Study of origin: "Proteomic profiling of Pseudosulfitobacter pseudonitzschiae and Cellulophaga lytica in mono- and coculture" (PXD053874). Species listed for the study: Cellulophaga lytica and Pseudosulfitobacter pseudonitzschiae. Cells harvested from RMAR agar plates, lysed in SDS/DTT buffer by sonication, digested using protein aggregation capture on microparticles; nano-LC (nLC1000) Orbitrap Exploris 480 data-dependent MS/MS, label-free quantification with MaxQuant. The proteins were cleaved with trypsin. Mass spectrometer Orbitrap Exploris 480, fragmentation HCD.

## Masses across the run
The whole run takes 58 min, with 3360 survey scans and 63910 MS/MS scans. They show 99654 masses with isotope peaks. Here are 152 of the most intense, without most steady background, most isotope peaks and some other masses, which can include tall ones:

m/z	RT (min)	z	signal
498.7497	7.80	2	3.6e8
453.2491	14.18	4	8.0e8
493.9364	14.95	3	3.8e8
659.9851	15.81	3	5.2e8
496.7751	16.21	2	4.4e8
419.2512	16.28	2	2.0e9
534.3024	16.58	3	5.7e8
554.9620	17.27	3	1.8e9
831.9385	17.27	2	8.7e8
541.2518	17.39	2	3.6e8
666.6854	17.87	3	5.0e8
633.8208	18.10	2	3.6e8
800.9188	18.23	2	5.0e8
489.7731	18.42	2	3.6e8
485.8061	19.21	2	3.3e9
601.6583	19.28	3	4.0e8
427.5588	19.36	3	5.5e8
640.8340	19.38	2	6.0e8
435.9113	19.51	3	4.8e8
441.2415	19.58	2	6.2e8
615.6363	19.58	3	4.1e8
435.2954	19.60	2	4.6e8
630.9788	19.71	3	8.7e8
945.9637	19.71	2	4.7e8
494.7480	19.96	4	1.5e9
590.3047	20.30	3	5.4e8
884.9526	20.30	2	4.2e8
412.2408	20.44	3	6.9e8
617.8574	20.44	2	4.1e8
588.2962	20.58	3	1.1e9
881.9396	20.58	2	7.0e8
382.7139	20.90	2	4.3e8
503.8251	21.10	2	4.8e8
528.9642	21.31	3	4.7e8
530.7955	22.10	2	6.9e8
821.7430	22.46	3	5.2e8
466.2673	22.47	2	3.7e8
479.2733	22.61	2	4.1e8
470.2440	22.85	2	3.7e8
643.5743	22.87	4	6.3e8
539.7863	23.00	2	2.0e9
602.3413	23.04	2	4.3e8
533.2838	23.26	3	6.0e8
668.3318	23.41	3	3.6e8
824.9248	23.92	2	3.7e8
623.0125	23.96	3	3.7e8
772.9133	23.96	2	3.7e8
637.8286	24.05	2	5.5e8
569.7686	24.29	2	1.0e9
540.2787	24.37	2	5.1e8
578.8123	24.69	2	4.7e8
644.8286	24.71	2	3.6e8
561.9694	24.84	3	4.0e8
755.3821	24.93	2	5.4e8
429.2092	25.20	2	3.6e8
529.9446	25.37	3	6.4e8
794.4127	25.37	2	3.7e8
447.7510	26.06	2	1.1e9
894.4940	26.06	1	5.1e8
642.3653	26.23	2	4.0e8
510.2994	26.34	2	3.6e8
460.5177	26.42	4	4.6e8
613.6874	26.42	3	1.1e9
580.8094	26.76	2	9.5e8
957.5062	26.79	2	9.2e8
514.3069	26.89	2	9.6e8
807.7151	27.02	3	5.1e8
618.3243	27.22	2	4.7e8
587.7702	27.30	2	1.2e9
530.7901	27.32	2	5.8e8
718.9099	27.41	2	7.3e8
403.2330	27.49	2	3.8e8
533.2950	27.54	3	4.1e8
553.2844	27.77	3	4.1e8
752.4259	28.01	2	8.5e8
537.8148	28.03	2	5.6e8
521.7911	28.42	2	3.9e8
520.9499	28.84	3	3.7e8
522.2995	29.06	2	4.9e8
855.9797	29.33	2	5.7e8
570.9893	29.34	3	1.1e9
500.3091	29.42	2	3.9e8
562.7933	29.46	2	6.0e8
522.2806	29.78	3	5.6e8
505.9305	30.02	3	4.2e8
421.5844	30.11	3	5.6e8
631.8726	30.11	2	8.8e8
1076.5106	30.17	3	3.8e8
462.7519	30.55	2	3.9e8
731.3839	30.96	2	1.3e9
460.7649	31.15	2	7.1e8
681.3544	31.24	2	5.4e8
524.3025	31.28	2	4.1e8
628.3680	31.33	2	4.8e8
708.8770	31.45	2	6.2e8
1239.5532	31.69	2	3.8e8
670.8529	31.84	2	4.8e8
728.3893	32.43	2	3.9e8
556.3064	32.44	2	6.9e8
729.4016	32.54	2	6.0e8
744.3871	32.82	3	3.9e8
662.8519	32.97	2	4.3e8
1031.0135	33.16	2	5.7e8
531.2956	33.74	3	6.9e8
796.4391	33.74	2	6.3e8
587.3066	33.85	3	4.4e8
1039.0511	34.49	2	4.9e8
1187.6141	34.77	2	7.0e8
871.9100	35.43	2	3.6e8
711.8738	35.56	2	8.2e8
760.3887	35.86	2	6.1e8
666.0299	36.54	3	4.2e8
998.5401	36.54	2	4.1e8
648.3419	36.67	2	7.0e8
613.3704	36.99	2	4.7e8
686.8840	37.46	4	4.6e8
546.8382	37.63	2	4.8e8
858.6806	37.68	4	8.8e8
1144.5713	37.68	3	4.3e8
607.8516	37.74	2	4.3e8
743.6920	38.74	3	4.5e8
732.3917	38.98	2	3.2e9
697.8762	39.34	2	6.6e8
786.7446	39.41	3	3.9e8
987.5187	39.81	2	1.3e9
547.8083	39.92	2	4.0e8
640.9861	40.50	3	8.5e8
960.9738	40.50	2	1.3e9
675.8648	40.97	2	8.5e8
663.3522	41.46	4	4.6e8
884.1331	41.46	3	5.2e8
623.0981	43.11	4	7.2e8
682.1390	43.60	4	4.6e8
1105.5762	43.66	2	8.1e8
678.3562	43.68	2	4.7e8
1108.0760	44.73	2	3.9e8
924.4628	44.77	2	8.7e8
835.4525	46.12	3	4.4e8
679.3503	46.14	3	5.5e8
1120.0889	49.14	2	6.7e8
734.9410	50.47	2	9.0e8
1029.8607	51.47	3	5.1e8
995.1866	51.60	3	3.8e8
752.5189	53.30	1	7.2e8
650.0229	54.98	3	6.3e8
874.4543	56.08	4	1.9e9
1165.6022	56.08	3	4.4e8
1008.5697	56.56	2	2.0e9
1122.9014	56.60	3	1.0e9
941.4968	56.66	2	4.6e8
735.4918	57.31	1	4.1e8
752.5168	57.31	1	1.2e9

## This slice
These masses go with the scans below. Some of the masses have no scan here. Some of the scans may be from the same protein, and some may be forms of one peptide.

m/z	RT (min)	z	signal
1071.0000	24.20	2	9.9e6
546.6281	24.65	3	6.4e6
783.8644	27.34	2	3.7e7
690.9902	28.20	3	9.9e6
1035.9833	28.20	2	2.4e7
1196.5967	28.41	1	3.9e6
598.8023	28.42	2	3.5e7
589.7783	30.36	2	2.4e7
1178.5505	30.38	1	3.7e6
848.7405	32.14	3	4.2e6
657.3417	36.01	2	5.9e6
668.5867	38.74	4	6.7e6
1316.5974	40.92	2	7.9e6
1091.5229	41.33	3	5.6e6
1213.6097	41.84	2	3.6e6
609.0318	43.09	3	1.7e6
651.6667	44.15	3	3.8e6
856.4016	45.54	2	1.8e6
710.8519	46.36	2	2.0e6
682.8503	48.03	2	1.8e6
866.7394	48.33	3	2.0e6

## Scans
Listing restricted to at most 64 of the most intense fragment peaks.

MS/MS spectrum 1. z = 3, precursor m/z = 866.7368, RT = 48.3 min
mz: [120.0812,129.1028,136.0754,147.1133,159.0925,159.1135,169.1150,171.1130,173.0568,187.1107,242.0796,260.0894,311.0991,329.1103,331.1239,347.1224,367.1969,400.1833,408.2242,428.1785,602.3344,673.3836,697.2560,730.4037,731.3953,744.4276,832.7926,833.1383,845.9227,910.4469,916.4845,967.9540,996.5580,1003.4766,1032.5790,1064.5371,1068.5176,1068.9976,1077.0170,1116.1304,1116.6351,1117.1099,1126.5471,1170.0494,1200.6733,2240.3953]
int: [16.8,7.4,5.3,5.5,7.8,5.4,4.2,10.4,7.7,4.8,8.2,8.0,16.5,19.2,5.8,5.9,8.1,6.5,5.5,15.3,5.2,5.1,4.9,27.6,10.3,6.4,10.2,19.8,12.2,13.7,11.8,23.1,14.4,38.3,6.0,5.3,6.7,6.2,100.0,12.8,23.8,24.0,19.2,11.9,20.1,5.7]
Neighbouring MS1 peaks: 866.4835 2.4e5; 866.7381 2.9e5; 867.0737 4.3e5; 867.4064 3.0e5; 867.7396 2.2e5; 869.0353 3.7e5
Plausible peptides:
  DGSSVFADENRWGNFWGAGLAWR, probability 99%
Matched peaks: 673.38: y6+, 730.40: y7+, 916.48: y8+, 845.92: y14++, 910.45: y15++, 967.95: y16++, 1003.48: y17++, 1077.02: y18++, 1126.55: y19++, 1170.05: y20++, 173.06: b2+, 260.09: b3+, 347.12: b4+, 242.08: b3-H2O+, 329.11: b4-H2O+, 428.18: b5-H2O+, 159.11: SV-CO internal, 171.11: GL internal, 187.11: SV internal, 120.08: imm F, 159.09: imm W

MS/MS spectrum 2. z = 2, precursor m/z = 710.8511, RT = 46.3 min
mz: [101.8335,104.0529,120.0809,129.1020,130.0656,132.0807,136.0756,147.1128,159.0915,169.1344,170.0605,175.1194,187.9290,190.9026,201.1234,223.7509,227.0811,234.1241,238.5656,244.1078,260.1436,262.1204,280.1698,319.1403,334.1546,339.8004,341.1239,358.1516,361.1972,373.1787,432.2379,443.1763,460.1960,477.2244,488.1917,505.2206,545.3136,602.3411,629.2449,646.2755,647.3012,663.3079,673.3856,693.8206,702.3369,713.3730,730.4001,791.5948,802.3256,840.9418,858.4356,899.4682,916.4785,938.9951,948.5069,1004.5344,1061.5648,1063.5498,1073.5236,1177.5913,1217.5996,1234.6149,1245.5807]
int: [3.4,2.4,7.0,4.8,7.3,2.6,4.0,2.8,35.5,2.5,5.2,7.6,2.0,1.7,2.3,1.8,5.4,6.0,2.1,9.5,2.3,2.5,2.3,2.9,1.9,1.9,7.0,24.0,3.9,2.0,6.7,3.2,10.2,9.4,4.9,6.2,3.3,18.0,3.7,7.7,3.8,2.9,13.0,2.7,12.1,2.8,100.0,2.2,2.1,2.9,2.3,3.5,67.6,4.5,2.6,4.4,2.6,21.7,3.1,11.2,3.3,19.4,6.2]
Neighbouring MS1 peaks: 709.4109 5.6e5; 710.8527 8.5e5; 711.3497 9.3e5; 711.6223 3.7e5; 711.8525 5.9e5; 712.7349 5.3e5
Compared with scan 1, the neutral mass is about 1177.50 Da lighter. Recurring here: scan 1's y6+, y7+ and y8+.
Plausible peptides:
  WGNFWGAGLAWR, probability 99%
Matched peaks: 175.12: y1+, 361.20: y2+, 432.24: y3+, 602.34: y5+, 673.39: y6+, 730.40: y7+, 916.48: y8+, 1063.55: y9+, 1177.59: y10+, 1234.61: y11+, 244.11: b2+, 358.15: b3+, 505.22: b4+, 713.37: y7-NH3+, 341.12: b3-NH3+, 488.19: b4-NH3+, 802.33: b7-NH3+, 477.22: a4+, 702.34: precursor-NH3++, 234.12: NF-CO internal, 262.12: NF internal, 319.14: GNF internal, 334.15: FW internal, 120.08: imm F, 159.09: imm W

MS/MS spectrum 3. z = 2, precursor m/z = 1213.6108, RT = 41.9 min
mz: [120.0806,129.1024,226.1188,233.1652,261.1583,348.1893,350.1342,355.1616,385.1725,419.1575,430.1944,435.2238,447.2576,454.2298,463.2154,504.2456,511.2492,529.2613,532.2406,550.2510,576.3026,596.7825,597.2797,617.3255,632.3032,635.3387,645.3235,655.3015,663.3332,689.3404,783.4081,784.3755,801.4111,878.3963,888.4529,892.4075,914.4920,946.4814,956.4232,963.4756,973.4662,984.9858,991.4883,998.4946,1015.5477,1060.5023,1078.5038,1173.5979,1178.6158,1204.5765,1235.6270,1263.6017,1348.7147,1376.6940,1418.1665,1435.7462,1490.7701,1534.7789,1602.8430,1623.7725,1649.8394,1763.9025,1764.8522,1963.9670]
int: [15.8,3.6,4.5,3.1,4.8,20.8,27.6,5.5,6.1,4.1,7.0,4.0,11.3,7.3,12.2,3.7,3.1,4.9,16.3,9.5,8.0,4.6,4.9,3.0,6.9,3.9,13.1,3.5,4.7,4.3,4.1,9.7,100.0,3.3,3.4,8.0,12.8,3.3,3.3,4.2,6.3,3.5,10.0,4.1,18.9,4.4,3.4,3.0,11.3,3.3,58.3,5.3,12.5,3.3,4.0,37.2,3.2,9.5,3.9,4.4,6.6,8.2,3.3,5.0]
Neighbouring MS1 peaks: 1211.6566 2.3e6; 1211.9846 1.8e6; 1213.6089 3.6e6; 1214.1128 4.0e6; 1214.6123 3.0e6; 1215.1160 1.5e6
Plausible peptides:
  SDFISLNDVSIGYTLPQEVSNK, probability 99%
Matched peaks: 261.16: y2+, 348.19: y3+, 447.26: y4+, 576.30: y5+, 801.41: y7+, 914.49: y8+, 1015.55: y9+, 1178.62: y10+, 1235.63: y11+, 1348.71: y12+, 1435.75: y13+, 1649.84: y15+, 1763.90: y16+, 1963.97: y18+, 350.13: b3+, 463.22: b4+, 550.25: b5+, 663.33: b6+, 892.41: b8+, 991.49: b9+, 1078.50: b10+, 129.10: y1-H2O+, 783.41: y7-H2O+, 784.38: y7-NH3+, 532.24: b5-H2O+, 645.32: b6-H2O+, 973.47: b9-H2O+, 1060.50: b10-H2O+, 1173.60: b11-H2O+, 435.22: a4+, 635.34: a6+, 963.48: a9+, 226.12: PQ internal, 355.16: PQE internal, 430.19: SLND internal, 454.23: PQEV internal, 655.30: PQEVSN internal, 120.08: imm F

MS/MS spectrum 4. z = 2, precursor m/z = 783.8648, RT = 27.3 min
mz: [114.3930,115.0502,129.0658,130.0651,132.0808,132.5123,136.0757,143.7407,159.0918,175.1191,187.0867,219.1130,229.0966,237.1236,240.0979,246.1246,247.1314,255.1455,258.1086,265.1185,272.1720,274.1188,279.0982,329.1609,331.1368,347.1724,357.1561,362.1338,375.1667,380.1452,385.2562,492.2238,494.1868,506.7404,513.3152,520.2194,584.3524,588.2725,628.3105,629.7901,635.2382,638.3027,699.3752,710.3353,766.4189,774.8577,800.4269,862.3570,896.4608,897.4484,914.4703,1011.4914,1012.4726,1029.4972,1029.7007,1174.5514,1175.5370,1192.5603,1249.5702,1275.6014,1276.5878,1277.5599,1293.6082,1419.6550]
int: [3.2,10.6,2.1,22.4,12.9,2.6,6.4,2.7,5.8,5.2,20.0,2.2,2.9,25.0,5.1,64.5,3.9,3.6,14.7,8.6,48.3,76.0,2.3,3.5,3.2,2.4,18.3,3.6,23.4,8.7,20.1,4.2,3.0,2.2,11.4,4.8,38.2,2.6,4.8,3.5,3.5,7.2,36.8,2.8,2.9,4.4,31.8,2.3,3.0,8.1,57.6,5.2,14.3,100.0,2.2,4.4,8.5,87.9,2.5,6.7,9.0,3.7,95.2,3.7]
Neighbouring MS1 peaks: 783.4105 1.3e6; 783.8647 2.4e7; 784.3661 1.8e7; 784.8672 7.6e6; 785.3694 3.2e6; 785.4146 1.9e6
Plausible peptides:
  SWTYDNTDAQLPR, probability 99%
Matched peaks: 175.12: y1+, 272.17: y2+, 385.26: y3+, 513.32: y4+, 584.35: y5+, 699.38: y6+, 800.43: y7+, 914.47: y8+, 1029.50: y9+, 1192.56: y10+, 1293.61: y11+, 274.12: b2+, 375.17: b3+, 255.15: y2-NH3+, 896.46: y8-H2O+, 897.45: y8-NH3+, 1011.49: y9-H2O+, 1012.47: y9-NH3+, 506.74: y9-NH3++, 1174.55: y10-H2O+, 1175.54: y10-NH3+, 588.27: y10-NH3++, 1275.60: y11-H2O+, 1276.59: y11-NH3+, 638.30: y11-H2O++, 357.16: b3-H2O+, 520.22: b4-H2O+, 246.12: a2+, 347.17: a3+, 774.86: precursor-H2O++, 237.12: TY-CO internal, 265.12: TY internal, 279.10: YD internal, 362.13: TYD-H2O internal, 380.15: TYD internal, 494.19: TYDN internal, 136.08: imm Y, 159.09: imm W

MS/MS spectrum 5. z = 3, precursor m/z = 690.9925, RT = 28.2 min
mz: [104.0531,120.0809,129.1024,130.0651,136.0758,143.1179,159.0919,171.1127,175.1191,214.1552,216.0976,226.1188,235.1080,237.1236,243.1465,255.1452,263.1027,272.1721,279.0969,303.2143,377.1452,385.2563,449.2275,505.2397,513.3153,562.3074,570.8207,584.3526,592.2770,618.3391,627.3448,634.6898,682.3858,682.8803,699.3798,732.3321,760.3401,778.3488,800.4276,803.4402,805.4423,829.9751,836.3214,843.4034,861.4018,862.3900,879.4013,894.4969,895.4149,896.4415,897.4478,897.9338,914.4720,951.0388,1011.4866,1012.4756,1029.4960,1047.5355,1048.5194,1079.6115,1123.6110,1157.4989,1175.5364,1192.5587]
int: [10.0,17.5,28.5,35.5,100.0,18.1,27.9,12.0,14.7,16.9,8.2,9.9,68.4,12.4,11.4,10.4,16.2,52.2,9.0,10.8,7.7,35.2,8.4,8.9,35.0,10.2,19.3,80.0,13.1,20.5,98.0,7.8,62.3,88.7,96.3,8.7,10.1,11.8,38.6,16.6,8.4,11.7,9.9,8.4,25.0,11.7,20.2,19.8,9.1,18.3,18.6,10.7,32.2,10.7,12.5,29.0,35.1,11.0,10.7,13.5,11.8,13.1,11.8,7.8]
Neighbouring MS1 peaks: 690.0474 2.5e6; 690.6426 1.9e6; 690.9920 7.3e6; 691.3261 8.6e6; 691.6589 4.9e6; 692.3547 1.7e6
Against scan 4, the neutral mass is about 504.24 Da heavier. The peaks in common include scan 4's y3+, y4+, y5+, y6+, y7+, y8+, y9+ and y10+. Moved by the same mass: that scan's b2+ to 778.35 (b6+ here), b3+ to 879.40 (b7+ here).
Plausible peptides:
  DFNKSWTYDNTDAQLPR, probability 99%
Matched peaks: 175.12: y1+, 272.17: y2+, 385.26: y3+, 513.32: y4+, 584.35: y5+, 699.38: y6+, 800.43: y7+, 914.47: y8+, 1029.50: y9+, 1192.56: y10+, 263.10: b2+, 377.15: b3+, 505.24: b4+, 592.28: b5+, 778.35: b6+, 879.40: b7+, 1157.50: b9+, 255.15: y2-NH3+, 897.45: y8-NH3+, 449.23: y8-NH3++, 1011.49: y9-H2O+, 1012.48: y9-NH3+, 1175.54: y10-NH3+, 760.34: b6-H2O+, 235.11: a2+, 216.10: NT internal, 243.15: NK internal, 279.10: YD internal, 120.08: imm F, 136.08: imm Y, 159.09: imm W

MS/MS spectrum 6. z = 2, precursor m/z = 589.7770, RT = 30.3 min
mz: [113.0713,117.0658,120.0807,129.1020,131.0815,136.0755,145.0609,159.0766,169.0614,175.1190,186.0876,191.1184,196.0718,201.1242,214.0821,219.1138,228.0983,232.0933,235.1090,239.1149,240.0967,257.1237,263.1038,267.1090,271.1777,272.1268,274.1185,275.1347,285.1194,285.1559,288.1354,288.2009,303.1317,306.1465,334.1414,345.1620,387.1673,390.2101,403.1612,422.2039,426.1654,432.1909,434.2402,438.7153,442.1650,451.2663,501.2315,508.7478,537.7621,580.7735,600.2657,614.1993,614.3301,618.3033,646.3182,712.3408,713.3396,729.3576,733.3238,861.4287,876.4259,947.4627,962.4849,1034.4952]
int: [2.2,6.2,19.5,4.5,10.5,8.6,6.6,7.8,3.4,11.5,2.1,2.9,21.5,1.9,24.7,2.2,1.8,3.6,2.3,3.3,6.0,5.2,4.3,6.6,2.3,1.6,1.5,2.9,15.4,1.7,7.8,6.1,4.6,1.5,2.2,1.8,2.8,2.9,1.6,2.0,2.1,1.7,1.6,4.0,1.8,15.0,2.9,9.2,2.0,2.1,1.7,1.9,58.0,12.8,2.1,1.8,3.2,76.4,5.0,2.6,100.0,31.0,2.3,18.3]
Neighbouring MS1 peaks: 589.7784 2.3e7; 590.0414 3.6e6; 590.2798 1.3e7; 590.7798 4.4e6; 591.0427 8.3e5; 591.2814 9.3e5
Plausible peptides:
  GSSAFDYYIR, probability 99%
Matched peaks: 175.12: y1+, 288.20: y2+, 451.27: y3+, 614.33: y4+, 729.36: y5+, 876.43: y6+, 438.72: y6++, 947.46: y7+, 1034.50: y8+, 145.06: b2+, 232.09: b3+, 303.13: b4+, 271.18: y2-NH3+, 434.24: y3-NH3+, 508.75: y8-H2O++, 214.08: b3-H2O+, 285.12: b4-H2O+, 432.19: b5-H2O+, 117.07: a2+, 275.13: a4+, 580.77: precursor-H2O++, 131.08: SA-CO internal, 159.08: SA internal, 191.12: AF-CO internal, 219.11: AF internal, 235.11: FD-CO internal, 263.10: FD internal, 288.14: SAF-H2O internal, 306.15: SAF internal, 334.14: AFD internal, 426.17: FDY internal, 120.08: imm F, 136.08: imm Y

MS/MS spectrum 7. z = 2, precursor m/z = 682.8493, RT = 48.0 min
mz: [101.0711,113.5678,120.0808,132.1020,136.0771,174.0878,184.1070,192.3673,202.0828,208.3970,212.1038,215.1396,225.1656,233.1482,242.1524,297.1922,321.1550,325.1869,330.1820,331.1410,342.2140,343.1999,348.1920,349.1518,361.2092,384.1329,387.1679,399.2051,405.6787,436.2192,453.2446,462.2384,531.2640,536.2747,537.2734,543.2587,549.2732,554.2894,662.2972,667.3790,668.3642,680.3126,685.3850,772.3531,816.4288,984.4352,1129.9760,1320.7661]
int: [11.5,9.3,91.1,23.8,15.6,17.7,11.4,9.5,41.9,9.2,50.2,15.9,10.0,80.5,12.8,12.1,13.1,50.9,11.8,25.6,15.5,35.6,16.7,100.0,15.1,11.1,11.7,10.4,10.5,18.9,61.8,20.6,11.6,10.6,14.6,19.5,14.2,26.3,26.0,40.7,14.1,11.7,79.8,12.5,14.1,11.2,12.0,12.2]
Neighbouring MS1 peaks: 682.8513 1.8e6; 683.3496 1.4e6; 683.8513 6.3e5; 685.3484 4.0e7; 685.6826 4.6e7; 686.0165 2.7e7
Plausible peptides:
  NSFLSMPNLQTL, probability 99%
Matched peaks: 132.10: y1+, 233.15: y2+, 361.21: y3+, 685.39: y6+, 816.43: y7+, 202.08: b2+, 349.15: b3+, 462.24: b4+, 549.27: b5+, 680.31: b6+, 215.14: y2-H2O+, 343.20: y3-H2O+, 667.38: y6-H2O+, 668.36: y6-NH3+, 331.14: b3-H2O+, 531.26: b5-H2O+, 662.30: b6-H2O+, 174.09: a2+, 321.16: a3+, 184.11: PN-CO internal, 212.10: PN internal, 242.15: LQ internal, 325.19: PNL internal, 330.18: SFL-H2O internal, 348.19: SFL internal, 453.24: PNLQ internal, 101.07: imm Q, 120.08: imm F

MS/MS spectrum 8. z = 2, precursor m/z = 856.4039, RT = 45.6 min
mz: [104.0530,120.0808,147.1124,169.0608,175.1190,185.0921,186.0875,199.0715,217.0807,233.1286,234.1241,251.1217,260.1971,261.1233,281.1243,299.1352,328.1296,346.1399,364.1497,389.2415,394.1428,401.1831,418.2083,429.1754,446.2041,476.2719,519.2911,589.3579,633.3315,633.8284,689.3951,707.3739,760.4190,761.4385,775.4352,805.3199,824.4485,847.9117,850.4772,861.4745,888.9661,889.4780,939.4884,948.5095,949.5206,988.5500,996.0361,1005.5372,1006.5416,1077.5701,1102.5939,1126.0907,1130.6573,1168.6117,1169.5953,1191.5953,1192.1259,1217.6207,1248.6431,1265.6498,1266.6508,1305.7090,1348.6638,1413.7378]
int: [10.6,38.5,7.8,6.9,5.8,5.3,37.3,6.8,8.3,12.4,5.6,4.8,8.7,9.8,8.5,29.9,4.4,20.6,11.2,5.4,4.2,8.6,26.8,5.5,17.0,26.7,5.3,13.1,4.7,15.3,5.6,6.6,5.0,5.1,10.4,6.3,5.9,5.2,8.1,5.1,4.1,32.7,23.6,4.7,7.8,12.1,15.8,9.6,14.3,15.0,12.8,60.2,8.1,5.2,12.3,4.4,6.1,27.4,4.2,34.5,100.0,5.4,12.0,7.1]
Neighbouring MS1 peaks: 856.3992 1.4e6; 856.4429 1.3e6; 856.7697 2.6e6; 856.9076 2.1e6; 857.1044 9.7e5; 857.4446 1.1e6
Plausible peptides:
  ESFMDNVNWISELK, probability 99%
Matched peaks: 147.11: y1+, 260.20: y2+, 389.24: y3+, 476.27: y4+, 589.36: y5+, 775.44: y6+, 889.48: y7+, 988.55: y8+, 1102.59: y9+, 1217.62: y10+, 1348.66: y11+, 217.08: b2+, 364.15: b3+, 199.07: b2-H2O+, 346.14: b3-H2O+, 805.32: b7-H2O+, 394.14: FMD internal, 104.05: imm M, 120.08: imm F

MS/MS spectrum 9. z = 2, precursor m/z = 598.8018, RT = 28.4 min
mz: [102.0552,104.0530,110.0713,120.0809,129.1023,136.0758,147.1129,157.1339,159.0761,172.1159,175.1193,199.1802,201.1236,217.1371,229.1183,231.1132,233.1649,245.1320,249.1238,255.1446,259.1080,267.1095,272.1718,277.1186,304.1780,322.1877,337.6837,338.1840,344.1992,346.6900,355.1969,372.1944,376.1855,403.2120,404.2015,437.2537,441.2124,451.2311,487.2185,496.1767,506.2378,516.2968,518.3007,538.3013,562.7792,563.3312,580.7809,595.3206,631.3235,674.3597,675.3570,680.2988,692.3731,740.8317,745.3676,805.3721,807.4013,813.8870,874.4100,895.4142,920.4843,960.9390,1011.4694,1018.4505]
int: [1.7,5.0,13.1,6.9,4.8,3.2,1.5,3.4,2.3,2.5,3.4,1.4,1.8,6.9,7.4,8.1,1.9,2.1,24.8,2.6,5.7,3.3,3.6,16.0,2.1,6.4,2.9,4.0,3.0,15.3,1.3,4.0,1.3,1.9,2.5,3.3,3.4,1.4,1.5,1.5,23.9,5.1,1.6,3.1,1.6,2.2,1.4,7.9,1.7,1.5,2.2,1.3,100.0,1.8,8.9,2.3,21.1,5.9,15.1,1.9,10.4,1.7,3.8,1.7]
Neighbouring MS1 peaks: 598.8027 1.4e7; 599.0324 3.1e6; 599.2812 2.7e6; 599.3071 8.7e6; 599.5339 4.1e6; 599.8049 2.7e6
Plausible peptides:
  EFIDPGTVYR, probability 99%
Matched peaks: 175.12: y1+, 338.18: y2+, 437.25: y3+, 538.30: y4+, 595.32: y5+, 692.37: y6+, 346.69: y6++, 807.40: y7+, 404.20: y7++, 920.48: y8+, 277.12: b2+, 674.36: y6-H2O+, 337.68: y6-H2O++, 259.11: b2-H2O+, 372.19: b3-H2O+, 487.22: b4-H2O+, 102.06: a1+, 249.12: a2+, 159.08: GT internal, 201.12: TV internal, 229.12: ID internal, 355.20: PGTV internal, 376.19: FID internal, 120.08: imm F, 136.08: imm Y

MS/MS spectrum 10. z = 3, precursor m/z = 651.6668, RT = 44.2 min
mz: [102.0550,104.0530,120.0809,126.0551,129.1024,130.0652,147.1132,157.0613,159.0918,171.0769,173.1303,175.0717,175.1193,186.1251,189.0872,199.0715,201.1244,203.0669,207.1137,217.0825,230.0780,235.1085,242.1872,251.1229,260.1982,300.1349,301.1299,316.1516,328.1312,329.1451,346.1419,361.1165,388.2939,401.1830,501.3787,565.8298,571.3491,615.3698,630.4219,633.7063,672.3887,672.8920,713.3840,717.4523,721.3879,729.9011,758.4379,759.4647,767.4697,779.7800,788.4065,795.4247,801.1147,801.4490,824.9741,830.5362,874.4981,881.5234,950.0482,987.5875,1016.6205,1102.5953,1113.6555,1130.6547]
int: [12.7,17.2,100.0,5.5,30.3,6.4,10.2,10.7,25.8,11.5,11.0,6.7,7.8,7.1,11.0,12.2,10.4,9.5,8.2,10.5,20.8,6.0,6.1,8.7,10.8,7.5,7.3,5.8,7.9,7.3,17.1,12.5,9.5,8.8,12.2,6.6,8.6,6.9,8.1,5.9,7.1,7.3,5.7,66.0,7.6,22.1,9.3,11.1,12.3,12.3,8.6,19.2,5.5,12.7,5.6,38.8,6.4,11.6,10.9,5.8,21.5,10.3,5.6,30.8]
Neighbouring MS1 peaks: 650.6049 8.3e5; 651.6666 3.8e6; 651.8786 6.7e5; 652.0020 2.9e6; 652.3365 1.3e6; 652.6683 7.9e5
Compared with scan 8, this peptide measures about 241.19 Da heavier. Recurring here: that scan's b2+, y1+ and y2+. Shifted by that mass: that scan's y3+ to 630.42 (y5+ here), y4+ to 717.45 (y6+ here), y5+ to 830.54 (y7+ here), y6+ to 1016.62 (y8+ here), y7+ to 1130.65 (y9+ here).
Plausible peptides:
  ESFMDNVNWISELKLK, probability 99%
Matched peaks: 147.11: y1+, 260.20: y2+, 388.29: y3+, 501.38: y4+, 630.42: y5+, 717.45: y6+, 830.54: y7+, 1016.62: y8+, 1130.65: y9+, 565.83: y9++, 615.37: y10++, 672.39: y11++, 729.90: y12++, 795.42: y13++, 217.08: b2+, 129.10: y1-H2O+, 242.19: y2-H2O+, 721.39: y12-NH3++, 199.07: b2-H2O+, 346.14: b3-H2O+, 102.06: a1+, 189.09: a2+, 173.13: IS-CO internal, 201.12: IS internal, 207.11: SF-CO internal, 230.08: DN internal, 235.11: SF internal, 301.13: NW internal, 329.15: DNV internal, 361.12: MDN internal, 104.05: imm M, 120.08: imm F, 159.09: imm W, 672.89: y11++ 13C

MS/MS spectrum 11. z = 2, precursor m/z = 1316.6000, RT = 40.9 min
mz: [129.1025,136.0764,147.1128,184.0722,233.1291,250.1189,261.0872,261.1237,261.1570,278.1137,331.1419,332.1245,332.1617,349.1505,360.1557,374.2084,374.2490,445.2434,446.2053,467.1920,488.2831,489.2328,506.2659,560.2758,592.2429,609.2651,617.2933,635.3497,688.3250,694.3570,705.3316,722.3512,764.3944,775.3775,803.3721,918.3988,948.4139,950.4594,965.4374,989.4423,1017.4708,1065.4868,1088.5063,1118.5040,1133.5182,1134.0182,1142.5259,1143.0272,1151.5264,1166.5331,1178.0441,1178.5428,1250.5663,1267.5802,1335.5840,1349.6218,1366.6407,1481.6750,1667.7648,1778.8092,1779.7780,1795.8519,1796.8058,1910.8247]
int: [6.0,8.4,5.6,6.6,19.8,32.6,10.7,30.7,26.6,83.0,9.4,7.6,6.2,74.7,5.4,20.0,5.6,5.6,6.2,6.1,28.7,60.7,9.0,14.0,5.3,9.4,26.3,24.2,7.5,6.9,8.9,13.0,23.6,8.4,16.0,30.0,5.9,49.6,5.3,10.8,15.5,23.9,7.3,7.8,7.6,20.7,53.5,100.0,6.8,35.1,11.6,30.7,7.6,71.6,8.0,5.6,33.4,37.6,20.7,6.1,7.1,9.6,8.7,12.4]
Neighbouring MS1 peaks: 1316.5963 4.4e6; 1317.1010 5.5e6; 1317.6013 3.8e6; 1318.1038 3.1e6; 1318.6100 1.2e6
Plausible peptides:
  NYAPYLDQWDVTTDGEEFNLNK, probability 99%
Matched peaks: 147.11: y1+, 261.16: y2+, 488.28: y4+, 635.35: y5+, 764.39: y6+, 950.46: y8+, 1065.49: y9+, 1166.53: y10+, 1267.58: y11+, 1366.64: y12+, 1481.68: y13+, 1667.76: y14+, 1142.53: y19++, 1178.04: y20++, 278.11: b2+, 349.15: b3+, 446.21: b4+, 609.27: b5+, 722.35: b6+, 965.44: b8+, 1151.53: b9+, 129.10: y1-H2O+, 1349.62: y12-NH3+, 1134.02: y19-NH3++, 261.09: b2-NH3+, 331.14: b3-H2O+, 332.12: b3-NH3+, 592.24: b5-NH3+, 705.33: b6-NH3+, 948.41: b8-NH3+, 250.12: a2+, 694.36: a6+, 233.13: PY-CO internal, 261.12: PY internal, 332.16: YAP internal, 374.21: PYL internal, 445.24: APYL internal, 489.23: PYLD internal, 617.29: PYLDQ internal, 803.37: PYLDQW internal, 136.08: imm Y, 1143.03: y19++ 13C, 1178.54: y20++ 13C

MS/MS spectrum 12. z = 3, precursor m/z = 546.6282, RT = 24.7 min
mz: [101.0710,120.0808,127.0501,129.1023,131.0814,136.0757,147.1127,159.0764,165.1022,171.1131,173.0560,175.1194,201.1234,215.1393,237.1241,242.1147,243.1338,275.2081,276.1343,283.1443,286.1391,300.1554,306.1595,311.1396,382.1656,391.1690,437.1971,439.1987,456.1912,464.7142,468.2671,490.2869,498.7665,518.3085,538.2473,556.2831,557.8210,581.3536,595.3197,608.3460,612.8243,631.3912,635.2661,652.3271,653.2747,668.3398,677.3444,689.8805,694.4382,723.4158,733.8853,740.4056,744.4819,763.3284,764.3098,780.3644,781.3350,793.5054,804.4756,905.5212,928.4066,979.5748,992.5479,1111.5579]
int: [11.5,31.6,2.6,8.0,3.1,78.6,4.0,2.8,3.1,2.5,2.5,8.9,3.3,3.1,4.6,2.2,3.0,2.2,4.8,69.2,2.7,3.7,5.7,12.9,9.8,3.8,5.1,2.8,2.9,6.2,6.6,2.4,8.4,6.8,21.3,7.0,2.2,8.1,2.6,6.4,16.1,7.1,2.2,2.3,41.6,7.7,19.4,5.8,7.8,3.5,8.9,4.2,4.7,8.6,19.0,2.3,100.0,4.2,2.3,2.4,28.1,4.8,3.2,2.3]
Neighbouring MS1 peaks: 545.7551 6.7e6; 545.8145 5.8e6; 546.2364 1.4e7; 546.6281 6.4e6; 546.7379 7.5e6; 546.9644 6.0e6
Plausible peptides:
  GTTYTNQQLLGWKK, probability 99%
Matched peaks: 147.11: y1+, 275.21: y2+, 518.31: y4+, 631.39: y5+, 744.48: y6+, 557.82: y9++, 608.35: y10++, 689.88: y11++, 740.41: y12++, 159.08: b2+, 129.10: y1-H2O+, 242.11: b3-H2O+, 131.08: a2+, 101.07: imm Q, 136.08: imm Y
Probably mixed in: YFQDTMMR/2 at m/z 546.23, with 175.12: y1+, 306.16: y2+, 311.14: b2+, 437.20: y3+, 439.20: b3+, 538.25: y4+, 653.27: y5+, 781.34: y6+, 928.41: y7+

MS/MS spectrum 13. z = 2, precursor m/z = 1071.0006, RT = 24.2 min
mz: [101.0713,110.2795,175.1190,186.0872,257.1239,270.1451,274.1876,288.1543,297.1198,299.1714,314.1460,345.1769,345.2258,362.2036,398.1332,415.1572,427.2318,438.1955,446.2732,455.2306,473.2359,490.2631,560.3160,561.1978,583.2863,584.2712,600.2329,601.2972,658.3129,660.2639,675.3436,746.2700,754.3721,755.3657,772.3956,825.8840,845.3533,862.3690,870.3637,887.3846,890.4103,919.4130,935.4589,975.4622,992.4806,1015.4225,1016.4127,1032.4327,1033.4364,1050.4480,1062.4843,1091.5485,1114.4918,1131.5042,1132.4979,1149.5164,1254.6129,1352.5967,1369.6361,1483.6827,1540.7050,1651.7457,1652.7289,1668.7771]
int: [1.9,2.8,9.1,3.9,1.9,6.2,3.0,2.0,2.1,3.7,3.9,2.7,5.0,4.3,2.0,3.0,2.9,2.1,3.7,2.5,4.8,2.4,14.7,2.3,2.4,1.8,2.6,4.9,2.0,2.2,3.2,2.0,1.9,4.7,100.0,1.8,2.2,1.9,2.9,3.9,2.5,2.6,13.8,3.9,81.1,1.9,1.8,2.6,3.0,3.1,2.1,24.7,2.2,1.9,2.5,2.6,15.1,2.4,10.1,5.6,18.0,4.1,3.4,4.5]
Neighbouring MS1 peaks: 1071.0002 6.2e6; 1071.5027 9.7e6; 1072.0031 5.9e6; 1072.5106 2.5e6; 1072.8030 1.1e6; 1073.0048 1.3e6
Plausible peptides:
  SSIGQQGNDYVGYPDNTAVR, probability 99%
Matched peaks: 175.12: y1+, 274.19: y2+, 345.23: y3+, 446.27: y4+, 560.32: y5+, 675.34: y6+, 772.40: y7+, 935.46: y8+, 992.48: y9+, 1091.55: y10+, 1254.61: y11+, 1369.64: y12+, 1483.68: y13+, 1540.71: y14+, 1668.78: y15+, 288.15: b3+, 345.18: b4+, 473.24: b5+, 601.30: b6+, 658.31: b7+, 887.38: b9+, 1050.45: b10+, 1149.52: b11+, 755.37: y7-NH3+, 975.46: y9-NH3+, 1651.75: y15-NH3+, 825.88: y15-H2O++, 270.15: b3-H2O+, 583.29: b6-H2O+, 584.27: b6-NH3+, 870.36: b9-NH3+, 1032.43: b10-H2O+, 1131.50: b11-H2O+, 1132.50: b11-NH3+, 1062.48: precursor-NH3++, 186.09: GQ internal, 257.12: QQ internal, 299.17: IGQ internal, 314.15: GQQ internal, 415.16: QGND internal, 427.23: IGQQ internal, 101.07: imm Q, 1033.44: b10-H2O+ 13C

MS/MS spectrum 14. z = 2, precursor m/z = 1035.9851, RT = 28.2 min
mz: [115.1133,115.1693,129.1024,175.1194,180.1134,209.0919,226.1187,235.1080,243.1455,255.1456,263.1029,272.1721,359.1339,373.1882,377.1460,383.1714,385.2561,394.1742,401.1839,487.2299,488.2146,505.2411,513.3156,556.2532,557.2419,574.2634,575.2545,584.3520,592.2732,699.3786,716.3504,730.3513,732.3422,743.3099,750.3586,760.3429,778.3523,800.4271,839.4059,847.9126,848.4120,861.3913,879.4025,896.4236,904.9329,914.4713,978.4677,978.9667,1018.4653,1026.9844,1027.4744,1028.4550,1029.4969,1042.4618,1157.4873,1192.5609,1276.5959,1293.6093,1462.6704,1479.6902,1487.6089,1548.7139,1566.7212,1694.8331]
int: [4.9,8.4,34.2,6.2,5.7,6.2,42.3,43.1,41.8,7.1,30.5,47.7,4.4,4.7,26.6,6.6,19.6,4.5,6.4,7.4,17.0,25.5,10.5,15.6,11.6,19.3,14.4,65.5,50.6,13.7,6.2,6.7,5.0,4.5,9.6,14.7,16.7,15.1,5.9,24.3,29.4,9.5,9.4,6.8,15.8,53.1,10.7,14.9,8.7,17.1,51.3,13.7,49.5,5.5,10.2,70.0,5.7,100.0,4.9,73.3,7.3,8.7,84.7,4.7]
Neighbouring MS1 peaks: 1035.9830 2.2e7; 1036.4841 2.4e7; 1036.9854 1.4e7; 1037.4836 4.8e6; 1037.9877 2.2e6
Same neutral mass as scan 5, in a different charge state and at about the same time. The peaks in common include that scan's y3+, y4+, y5+, y6+, y7+, y8+, y9+ and y10+.
Plausible peptides:
  DFNKSWTYDNTDAQLPR, probability 99%
Matched peaks: 175.12: y1+, 272.17: y2+, 385.26: y3+, 513.32: y4+, 584.35: y5+, 699.38: y6+, 800.43: y7+, 914.47: y8+, 1029.50: y9+, 1192.56: y10+, 1293.61: y11+, 1479.69: y12+, 1566.72: y13+, 847.91: y14++, 904.93: y15++, 978.47: y16++, 263.10: b2+, 377.15: b3+, 505.24: b4+, 592.27: b5+, 778.35: b6+, 879.40: b7+, 1042.46: b8+, 1157.49: b9+, 1487.61: b12+, 255.15: y2-NH3+, 1462.67: y12-NH3+, 1548.71: y13-H2O+, 839.41: y14-NH3++, 896.42: y15-NH3++, 359.13: b3-H2O+, 487.23: b4-H2O+, 488.21: b4-NH3+, 574.26: b5-H2O+, 760.34: b6-H2O+, 861.39: b7-H2O+, 235.11: a2+, 750.36: a6+, 1026.98: precursor-H2O++, 1027.47: precursor-NH3++, 243.15: NK internal, 848.41: y14++ 13C, 978.97: y16++ 13C

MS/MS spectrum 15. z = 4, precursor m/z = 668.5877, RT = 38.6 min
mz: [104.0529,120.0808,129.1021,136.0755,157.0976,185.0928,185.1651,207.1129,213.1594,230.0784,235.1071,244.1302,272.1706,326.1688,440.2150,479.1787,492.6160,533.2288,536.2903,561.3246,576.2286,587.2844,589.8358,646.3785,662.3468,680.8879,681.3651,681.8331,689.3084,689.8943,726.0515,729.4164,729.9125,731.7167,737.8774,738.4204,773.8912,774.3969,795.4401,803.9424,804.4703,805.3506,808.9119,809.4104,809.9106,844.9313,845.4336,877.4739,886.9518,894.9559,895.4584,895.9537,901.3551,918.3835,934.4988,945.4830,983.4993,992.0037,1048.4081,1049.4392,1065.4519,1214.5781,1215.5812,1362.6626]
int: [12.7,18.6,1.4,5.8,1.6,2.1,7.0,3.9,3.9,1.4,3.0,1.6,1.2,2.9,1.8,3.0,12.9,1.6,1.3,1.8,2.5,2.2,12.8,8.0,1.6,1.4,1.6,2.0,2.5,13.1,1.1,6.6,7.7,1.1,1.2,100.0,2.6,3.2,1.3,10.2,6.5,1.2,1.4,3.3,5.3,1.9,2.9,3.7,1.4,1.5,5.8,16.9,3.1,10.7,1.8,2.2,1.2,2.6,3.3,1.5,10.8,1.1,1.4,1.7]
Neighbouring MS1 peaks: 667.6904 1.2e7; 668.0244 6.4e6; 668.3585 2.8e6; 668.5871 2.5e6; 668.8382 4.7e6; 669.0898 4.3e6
Plausible peptides: unknown

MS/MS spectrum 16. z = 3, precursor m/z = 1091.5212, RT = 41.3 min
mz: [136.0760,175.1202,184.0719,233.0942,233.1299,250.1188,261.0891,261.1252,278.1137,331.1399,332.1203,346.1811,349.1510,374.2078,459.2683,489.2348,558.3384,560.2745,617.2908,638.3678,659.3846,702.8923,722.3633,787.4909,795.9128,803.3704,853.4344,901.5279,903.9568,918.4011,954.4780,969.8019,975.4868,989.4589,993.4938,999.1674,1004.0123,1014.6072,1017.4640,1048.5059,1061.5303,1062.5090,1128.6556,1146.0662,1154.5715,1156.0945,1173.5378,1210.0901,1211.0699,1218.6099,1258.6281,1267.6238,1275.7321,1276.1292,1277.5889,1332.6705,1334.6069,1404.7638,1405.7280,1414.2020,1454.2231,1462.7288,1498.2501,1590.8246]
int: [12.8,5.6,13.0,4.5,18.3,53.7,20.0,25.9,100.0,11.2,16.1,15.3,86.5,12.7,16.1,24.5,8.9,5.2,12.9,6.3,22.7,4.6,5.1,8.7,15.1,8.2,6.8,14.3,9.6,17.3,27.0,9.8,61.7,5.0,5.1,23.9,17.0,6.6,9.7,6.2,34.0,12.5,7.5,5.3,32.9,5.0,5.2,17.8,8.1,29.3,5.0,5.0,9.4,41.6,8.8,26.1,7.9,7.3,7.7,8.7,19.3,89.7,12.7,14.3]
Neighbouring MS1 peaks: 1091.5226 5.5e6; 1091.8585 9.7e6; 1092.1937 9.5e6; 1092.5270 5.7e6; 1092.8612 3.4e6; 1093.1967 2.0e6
Relative to scan 11, this peptide measures about 640.36 Da heavier. Recurring here: scan 11's b2+, b3+ and b6+. Moved by the same mass: scan 11's y2+ to 901.53 (y8+ here), y4+ to 1128.66 (y10+ here), y5+ to 1275.73 (y11+ here), y6+ to 1404.76 (y12+ here), y8+ to 1590.82 (y14+ here).
Plausible peptides:
  NYAPYLDQWDVTTDGEEFNLNKTVLGNR, probability 99%
Matched peaks: 175.12: y1+, 346.18: y3+, 459.27: y4+, 558.34: y5+, 659.38: y6+, 787.49: y7+, 901.53: y8+, 1014.61: y9+, 1128.66: y10+, 1275.73: y11+, 638.37: y11++, 1404.76: y12+, 702.89: y12++, 1590.82: y14+, 795.91: y14++, 853.43: y15++, 903.96: y16++, 954.48: y17++, 1004.01: y18++, 1061.53: y19++, 1154.57: y20++, 1218.61: y21++, 1276.13: y22++, 1332.67: y23++, 1414.20: y24++, 1462.73: y25++, 1498.25: y26++, 278.11: b2+, 349.15: b3+, 722.36: b6+, 1146.07: y20-NH3++, 1210.09: y21-NH3++, 1267.62: y22-NH3++, 1454.22: y25-NH3++, 261.09: b2-NH3+, 331.14: b3-H2O+, 332.12: b3-NH3+, 250.12: a2+, 233.13: PY-CO internal, 261.13: PY internal, 374.21: PYL internal, 489.23: PYLD internal, 136.08: imm Y

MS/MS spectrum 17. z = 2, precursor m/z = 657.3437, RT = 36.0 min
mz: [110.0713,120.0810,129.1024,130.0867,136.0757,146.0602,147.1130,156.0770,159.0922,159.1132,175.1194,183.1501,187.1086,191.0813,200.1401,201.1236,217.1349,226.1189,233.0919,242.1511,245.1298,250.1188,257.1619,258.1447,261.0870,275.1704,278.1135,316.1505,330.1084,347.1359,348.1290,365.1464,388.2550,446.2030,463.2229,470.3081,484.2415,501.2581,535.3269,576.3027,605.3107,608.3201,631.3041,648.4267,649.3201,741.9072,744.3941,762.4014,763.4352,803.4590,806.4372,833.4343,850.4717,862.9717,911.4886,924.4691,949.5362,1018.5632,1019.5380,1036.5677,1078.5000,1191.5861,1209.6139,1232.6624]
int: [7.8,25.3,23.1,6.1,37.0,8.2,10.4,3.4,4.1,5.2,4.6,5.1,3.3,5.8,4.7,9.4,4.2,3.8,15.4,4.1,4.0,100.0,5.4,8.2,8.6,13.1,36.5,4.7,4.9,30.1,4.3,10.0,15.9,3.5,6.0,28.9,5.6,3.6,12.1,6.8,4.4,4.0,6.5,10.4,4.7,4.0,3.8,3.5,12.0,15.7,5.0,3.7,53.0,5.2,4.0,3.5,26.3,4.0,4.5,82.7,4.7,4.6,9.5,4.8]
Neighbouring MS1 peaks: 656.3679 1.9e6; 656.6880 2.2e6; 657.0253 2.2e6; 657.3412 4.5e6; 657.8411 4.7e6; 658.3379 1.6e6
Plausible peptides:
  NYSVSDLFLQK, probability 99%
Matched peaks: 147.11: y1+, 275.17: y2+, 388.26: y3+, 535.33: y4+, 763.44: y6+, 850.47: y7+, 949.54: y8+, 1036.57: y9+, 278.11: b2+, 365.15: b3+, 129.10: y1-H2O+, 130.09: y1-NH3+, 257.16: y2-H2O+, 258.14: y2-NH3+, 833.43: y7-NH3+, 1018.56: y9-H2O+, 1019.54: y9-NH3+, 261.09: b2-NH3+, 347.14: b3-H2O+, 446.20: b4-H2O+, 250.12: a2+, 159.11: SV-CO internal, 187.11: SV internal, 242.15: LQ internal, 316.15: SDL internal, 120.08: imm F, 136.08: imm Y

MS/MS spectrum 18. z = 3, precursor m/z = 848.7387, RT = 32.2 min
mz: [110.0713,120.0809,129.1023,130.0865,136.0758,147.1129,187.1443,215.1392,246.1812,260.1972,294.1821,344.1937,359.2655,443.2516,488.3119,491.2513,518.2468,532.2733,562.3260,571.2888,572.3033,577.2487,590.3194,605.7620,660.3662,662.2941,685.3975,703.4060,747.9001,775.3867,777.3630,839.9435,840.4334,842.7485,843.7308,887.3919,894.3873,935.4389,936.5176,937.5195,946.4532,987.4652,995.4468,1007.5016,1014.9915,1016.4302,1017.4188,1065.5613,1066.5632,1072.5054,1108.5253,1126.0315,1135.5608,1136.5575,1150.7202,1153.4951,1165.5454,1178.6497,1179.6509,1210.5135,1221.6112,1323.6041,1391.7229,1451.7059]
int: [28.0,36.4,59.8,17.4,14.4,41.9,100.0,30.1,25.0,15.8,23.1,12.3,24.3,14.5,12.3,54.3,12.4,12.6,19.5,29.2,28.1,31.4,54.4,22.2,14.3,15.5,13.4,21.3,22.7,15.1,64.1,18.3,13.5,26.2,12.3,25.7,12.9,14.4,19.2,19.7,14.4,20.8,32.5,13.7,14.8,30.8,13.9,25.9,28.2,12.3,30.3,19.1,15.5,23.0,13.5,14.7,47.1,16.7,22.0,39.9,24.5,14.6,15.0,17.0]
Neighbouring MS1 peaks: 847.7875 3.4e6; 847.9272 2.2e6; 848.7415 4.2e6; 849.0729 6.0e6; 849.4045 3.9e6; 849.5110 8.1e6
Plausible peptides:
  TIGEDHNLDILLGHENSDYNFK, probability 99%
Matched peaks: 147.11: y1+, 294.18: y2+, 571.29: y4+, 887.39: y7+, 1016.43: y8+, 1153.50: y9+, 577.25: y9++, 1210.51: y10+, 605.76: y10++, 1323.60: y11+, 662.29: y11++, 775.39: y13++, 946.45: y16++, 1014.99: y17++, 1072.51: y18++, 1165.55: y20++, 777.36: y20+++, 215.14: b2+, 995.45: b9+, 1108.53: b10+, 1221.61: b11+, 1391.72: b13+, 987.47: b18++, 1126.03: b20++, 129.10: y1-H2O+, 130.09: y1-NH3+, 187.14: a2+, 110.07: imm H, 120.08: imm F, 136.08: imm Y
Probably mixed in: TTSDLLEYIKNGDVK/2 at m/z 848.45, with 246.18: y2+, 518.25: b5+, 532.27: y5+, 660.37: y6+, 936.52: y8+, 1065.56: y9+, 1178.65: y10+

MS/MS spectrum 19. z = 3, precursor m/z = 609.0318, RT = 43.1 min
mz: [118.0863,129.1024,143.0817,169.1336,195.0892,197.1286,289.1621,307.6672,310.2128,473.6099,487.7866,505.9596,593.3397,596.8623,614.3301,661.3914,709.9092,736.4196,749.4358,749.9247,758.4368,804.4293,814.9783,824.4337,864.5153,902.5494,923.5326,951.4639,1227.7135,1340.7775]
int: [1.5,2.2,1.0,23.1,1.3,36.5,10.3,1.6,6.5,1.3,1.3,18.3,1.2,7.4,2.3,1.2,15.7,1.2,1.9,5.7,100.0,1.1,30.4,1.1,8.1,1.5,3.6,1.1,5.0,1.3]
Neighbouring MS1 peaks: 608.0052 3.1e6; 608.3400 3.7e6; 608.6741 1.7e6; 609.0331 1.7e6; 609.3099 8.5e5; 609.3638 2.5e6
Plausible peptides: none found

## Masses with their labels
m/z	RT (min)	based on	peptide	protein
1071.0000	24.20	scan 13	SSIGQQGNDYVGYPDNTAVR	TonB-dependent receptor plug (F0RB98)
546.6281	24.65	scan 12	GTTYTNQQLLGWKK	TonB-dependent receptor plug (F0RB98)
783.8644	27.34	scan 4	SWTYDNTDAQLPR	TonB-dependent receptor plug (F0RB98)
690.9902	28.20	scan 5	DFNKSWTYDNTDAQLPR	TonB-dependent receptor plug (F0RB98)
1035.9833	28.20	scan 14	DFNKSWTYDNTDAQLPR	TonB-dependent receptor plug (F0RB98)
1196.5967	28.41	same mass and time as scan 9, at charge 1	EFIDPGTVYR	TonB-dependent receptor plug (F0RB98)
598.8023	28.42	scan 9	EFIDPGTVYR	TonB-dependent receptor plug (F0RB98)
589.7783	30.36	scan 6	GSSAFDYYIR	TonB-dependent receptor plug (F0RB98)
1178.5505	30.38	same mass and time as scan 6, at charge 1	GSSAFDYYIR	TonB-dependent receptor plug (F0RB98)
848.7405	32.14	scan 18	TIGEDHNLDILLGHENSDYNFK	TonB-dependent receptor plug (F0RB98)
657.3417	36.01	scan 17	NYSVSDLFLQK	TonB-dependent receptor plug (F0RB98)
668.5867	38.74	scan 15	unknown	-
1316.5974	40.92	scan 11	NYAPYLDQWDVTTDGEEFNLNK	TonB-dependent receptor plug (F0RB98)
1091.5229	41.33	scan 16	NYAPYLDQWDVTTDGEEFNLNKTVLGNR	TonB-dependent receptor plug (F0RB98)
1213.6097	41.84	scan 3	SDFISLNDVSIGYTLPQEVSNK	TonB-dependent receptor plug (F0RB98)
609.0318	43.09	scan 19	unknown	-
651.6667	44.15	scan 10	ESFMDNVNWISELKLK	TonB-dependent receptor plug (F0RB98)
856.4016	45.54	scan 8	ESFMDNVNWISELK	TonB-dependent receptor plug (F0RB98)
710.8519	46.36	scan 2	WGNFWGAGLAWR	TonB-dependent receptor plug (F0RB98)
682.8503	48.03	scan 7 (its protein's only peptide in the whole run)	NSFLSMPNLQTL	DUF1508 domain-containing protein (F0RAH0) (rests on one peptide)
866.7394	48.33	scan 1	DGSSVFADENRWGNFWGAGLAWR	TonB-dependent receptor plug (F0RB98)

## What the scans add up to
- Scans 1, 2, 3, 4, 5, 6, 8, 9, 10, 11, 12, 13, 14, 16, 17 and 18: 15 peptides of TonB-dependent receptor plug (Celly_0665, F0RB98). These scans cover residues 544-579, 641-663, 667-730, 831-840, 844-853, 952-968 and 975-1007 of its 1062 residues.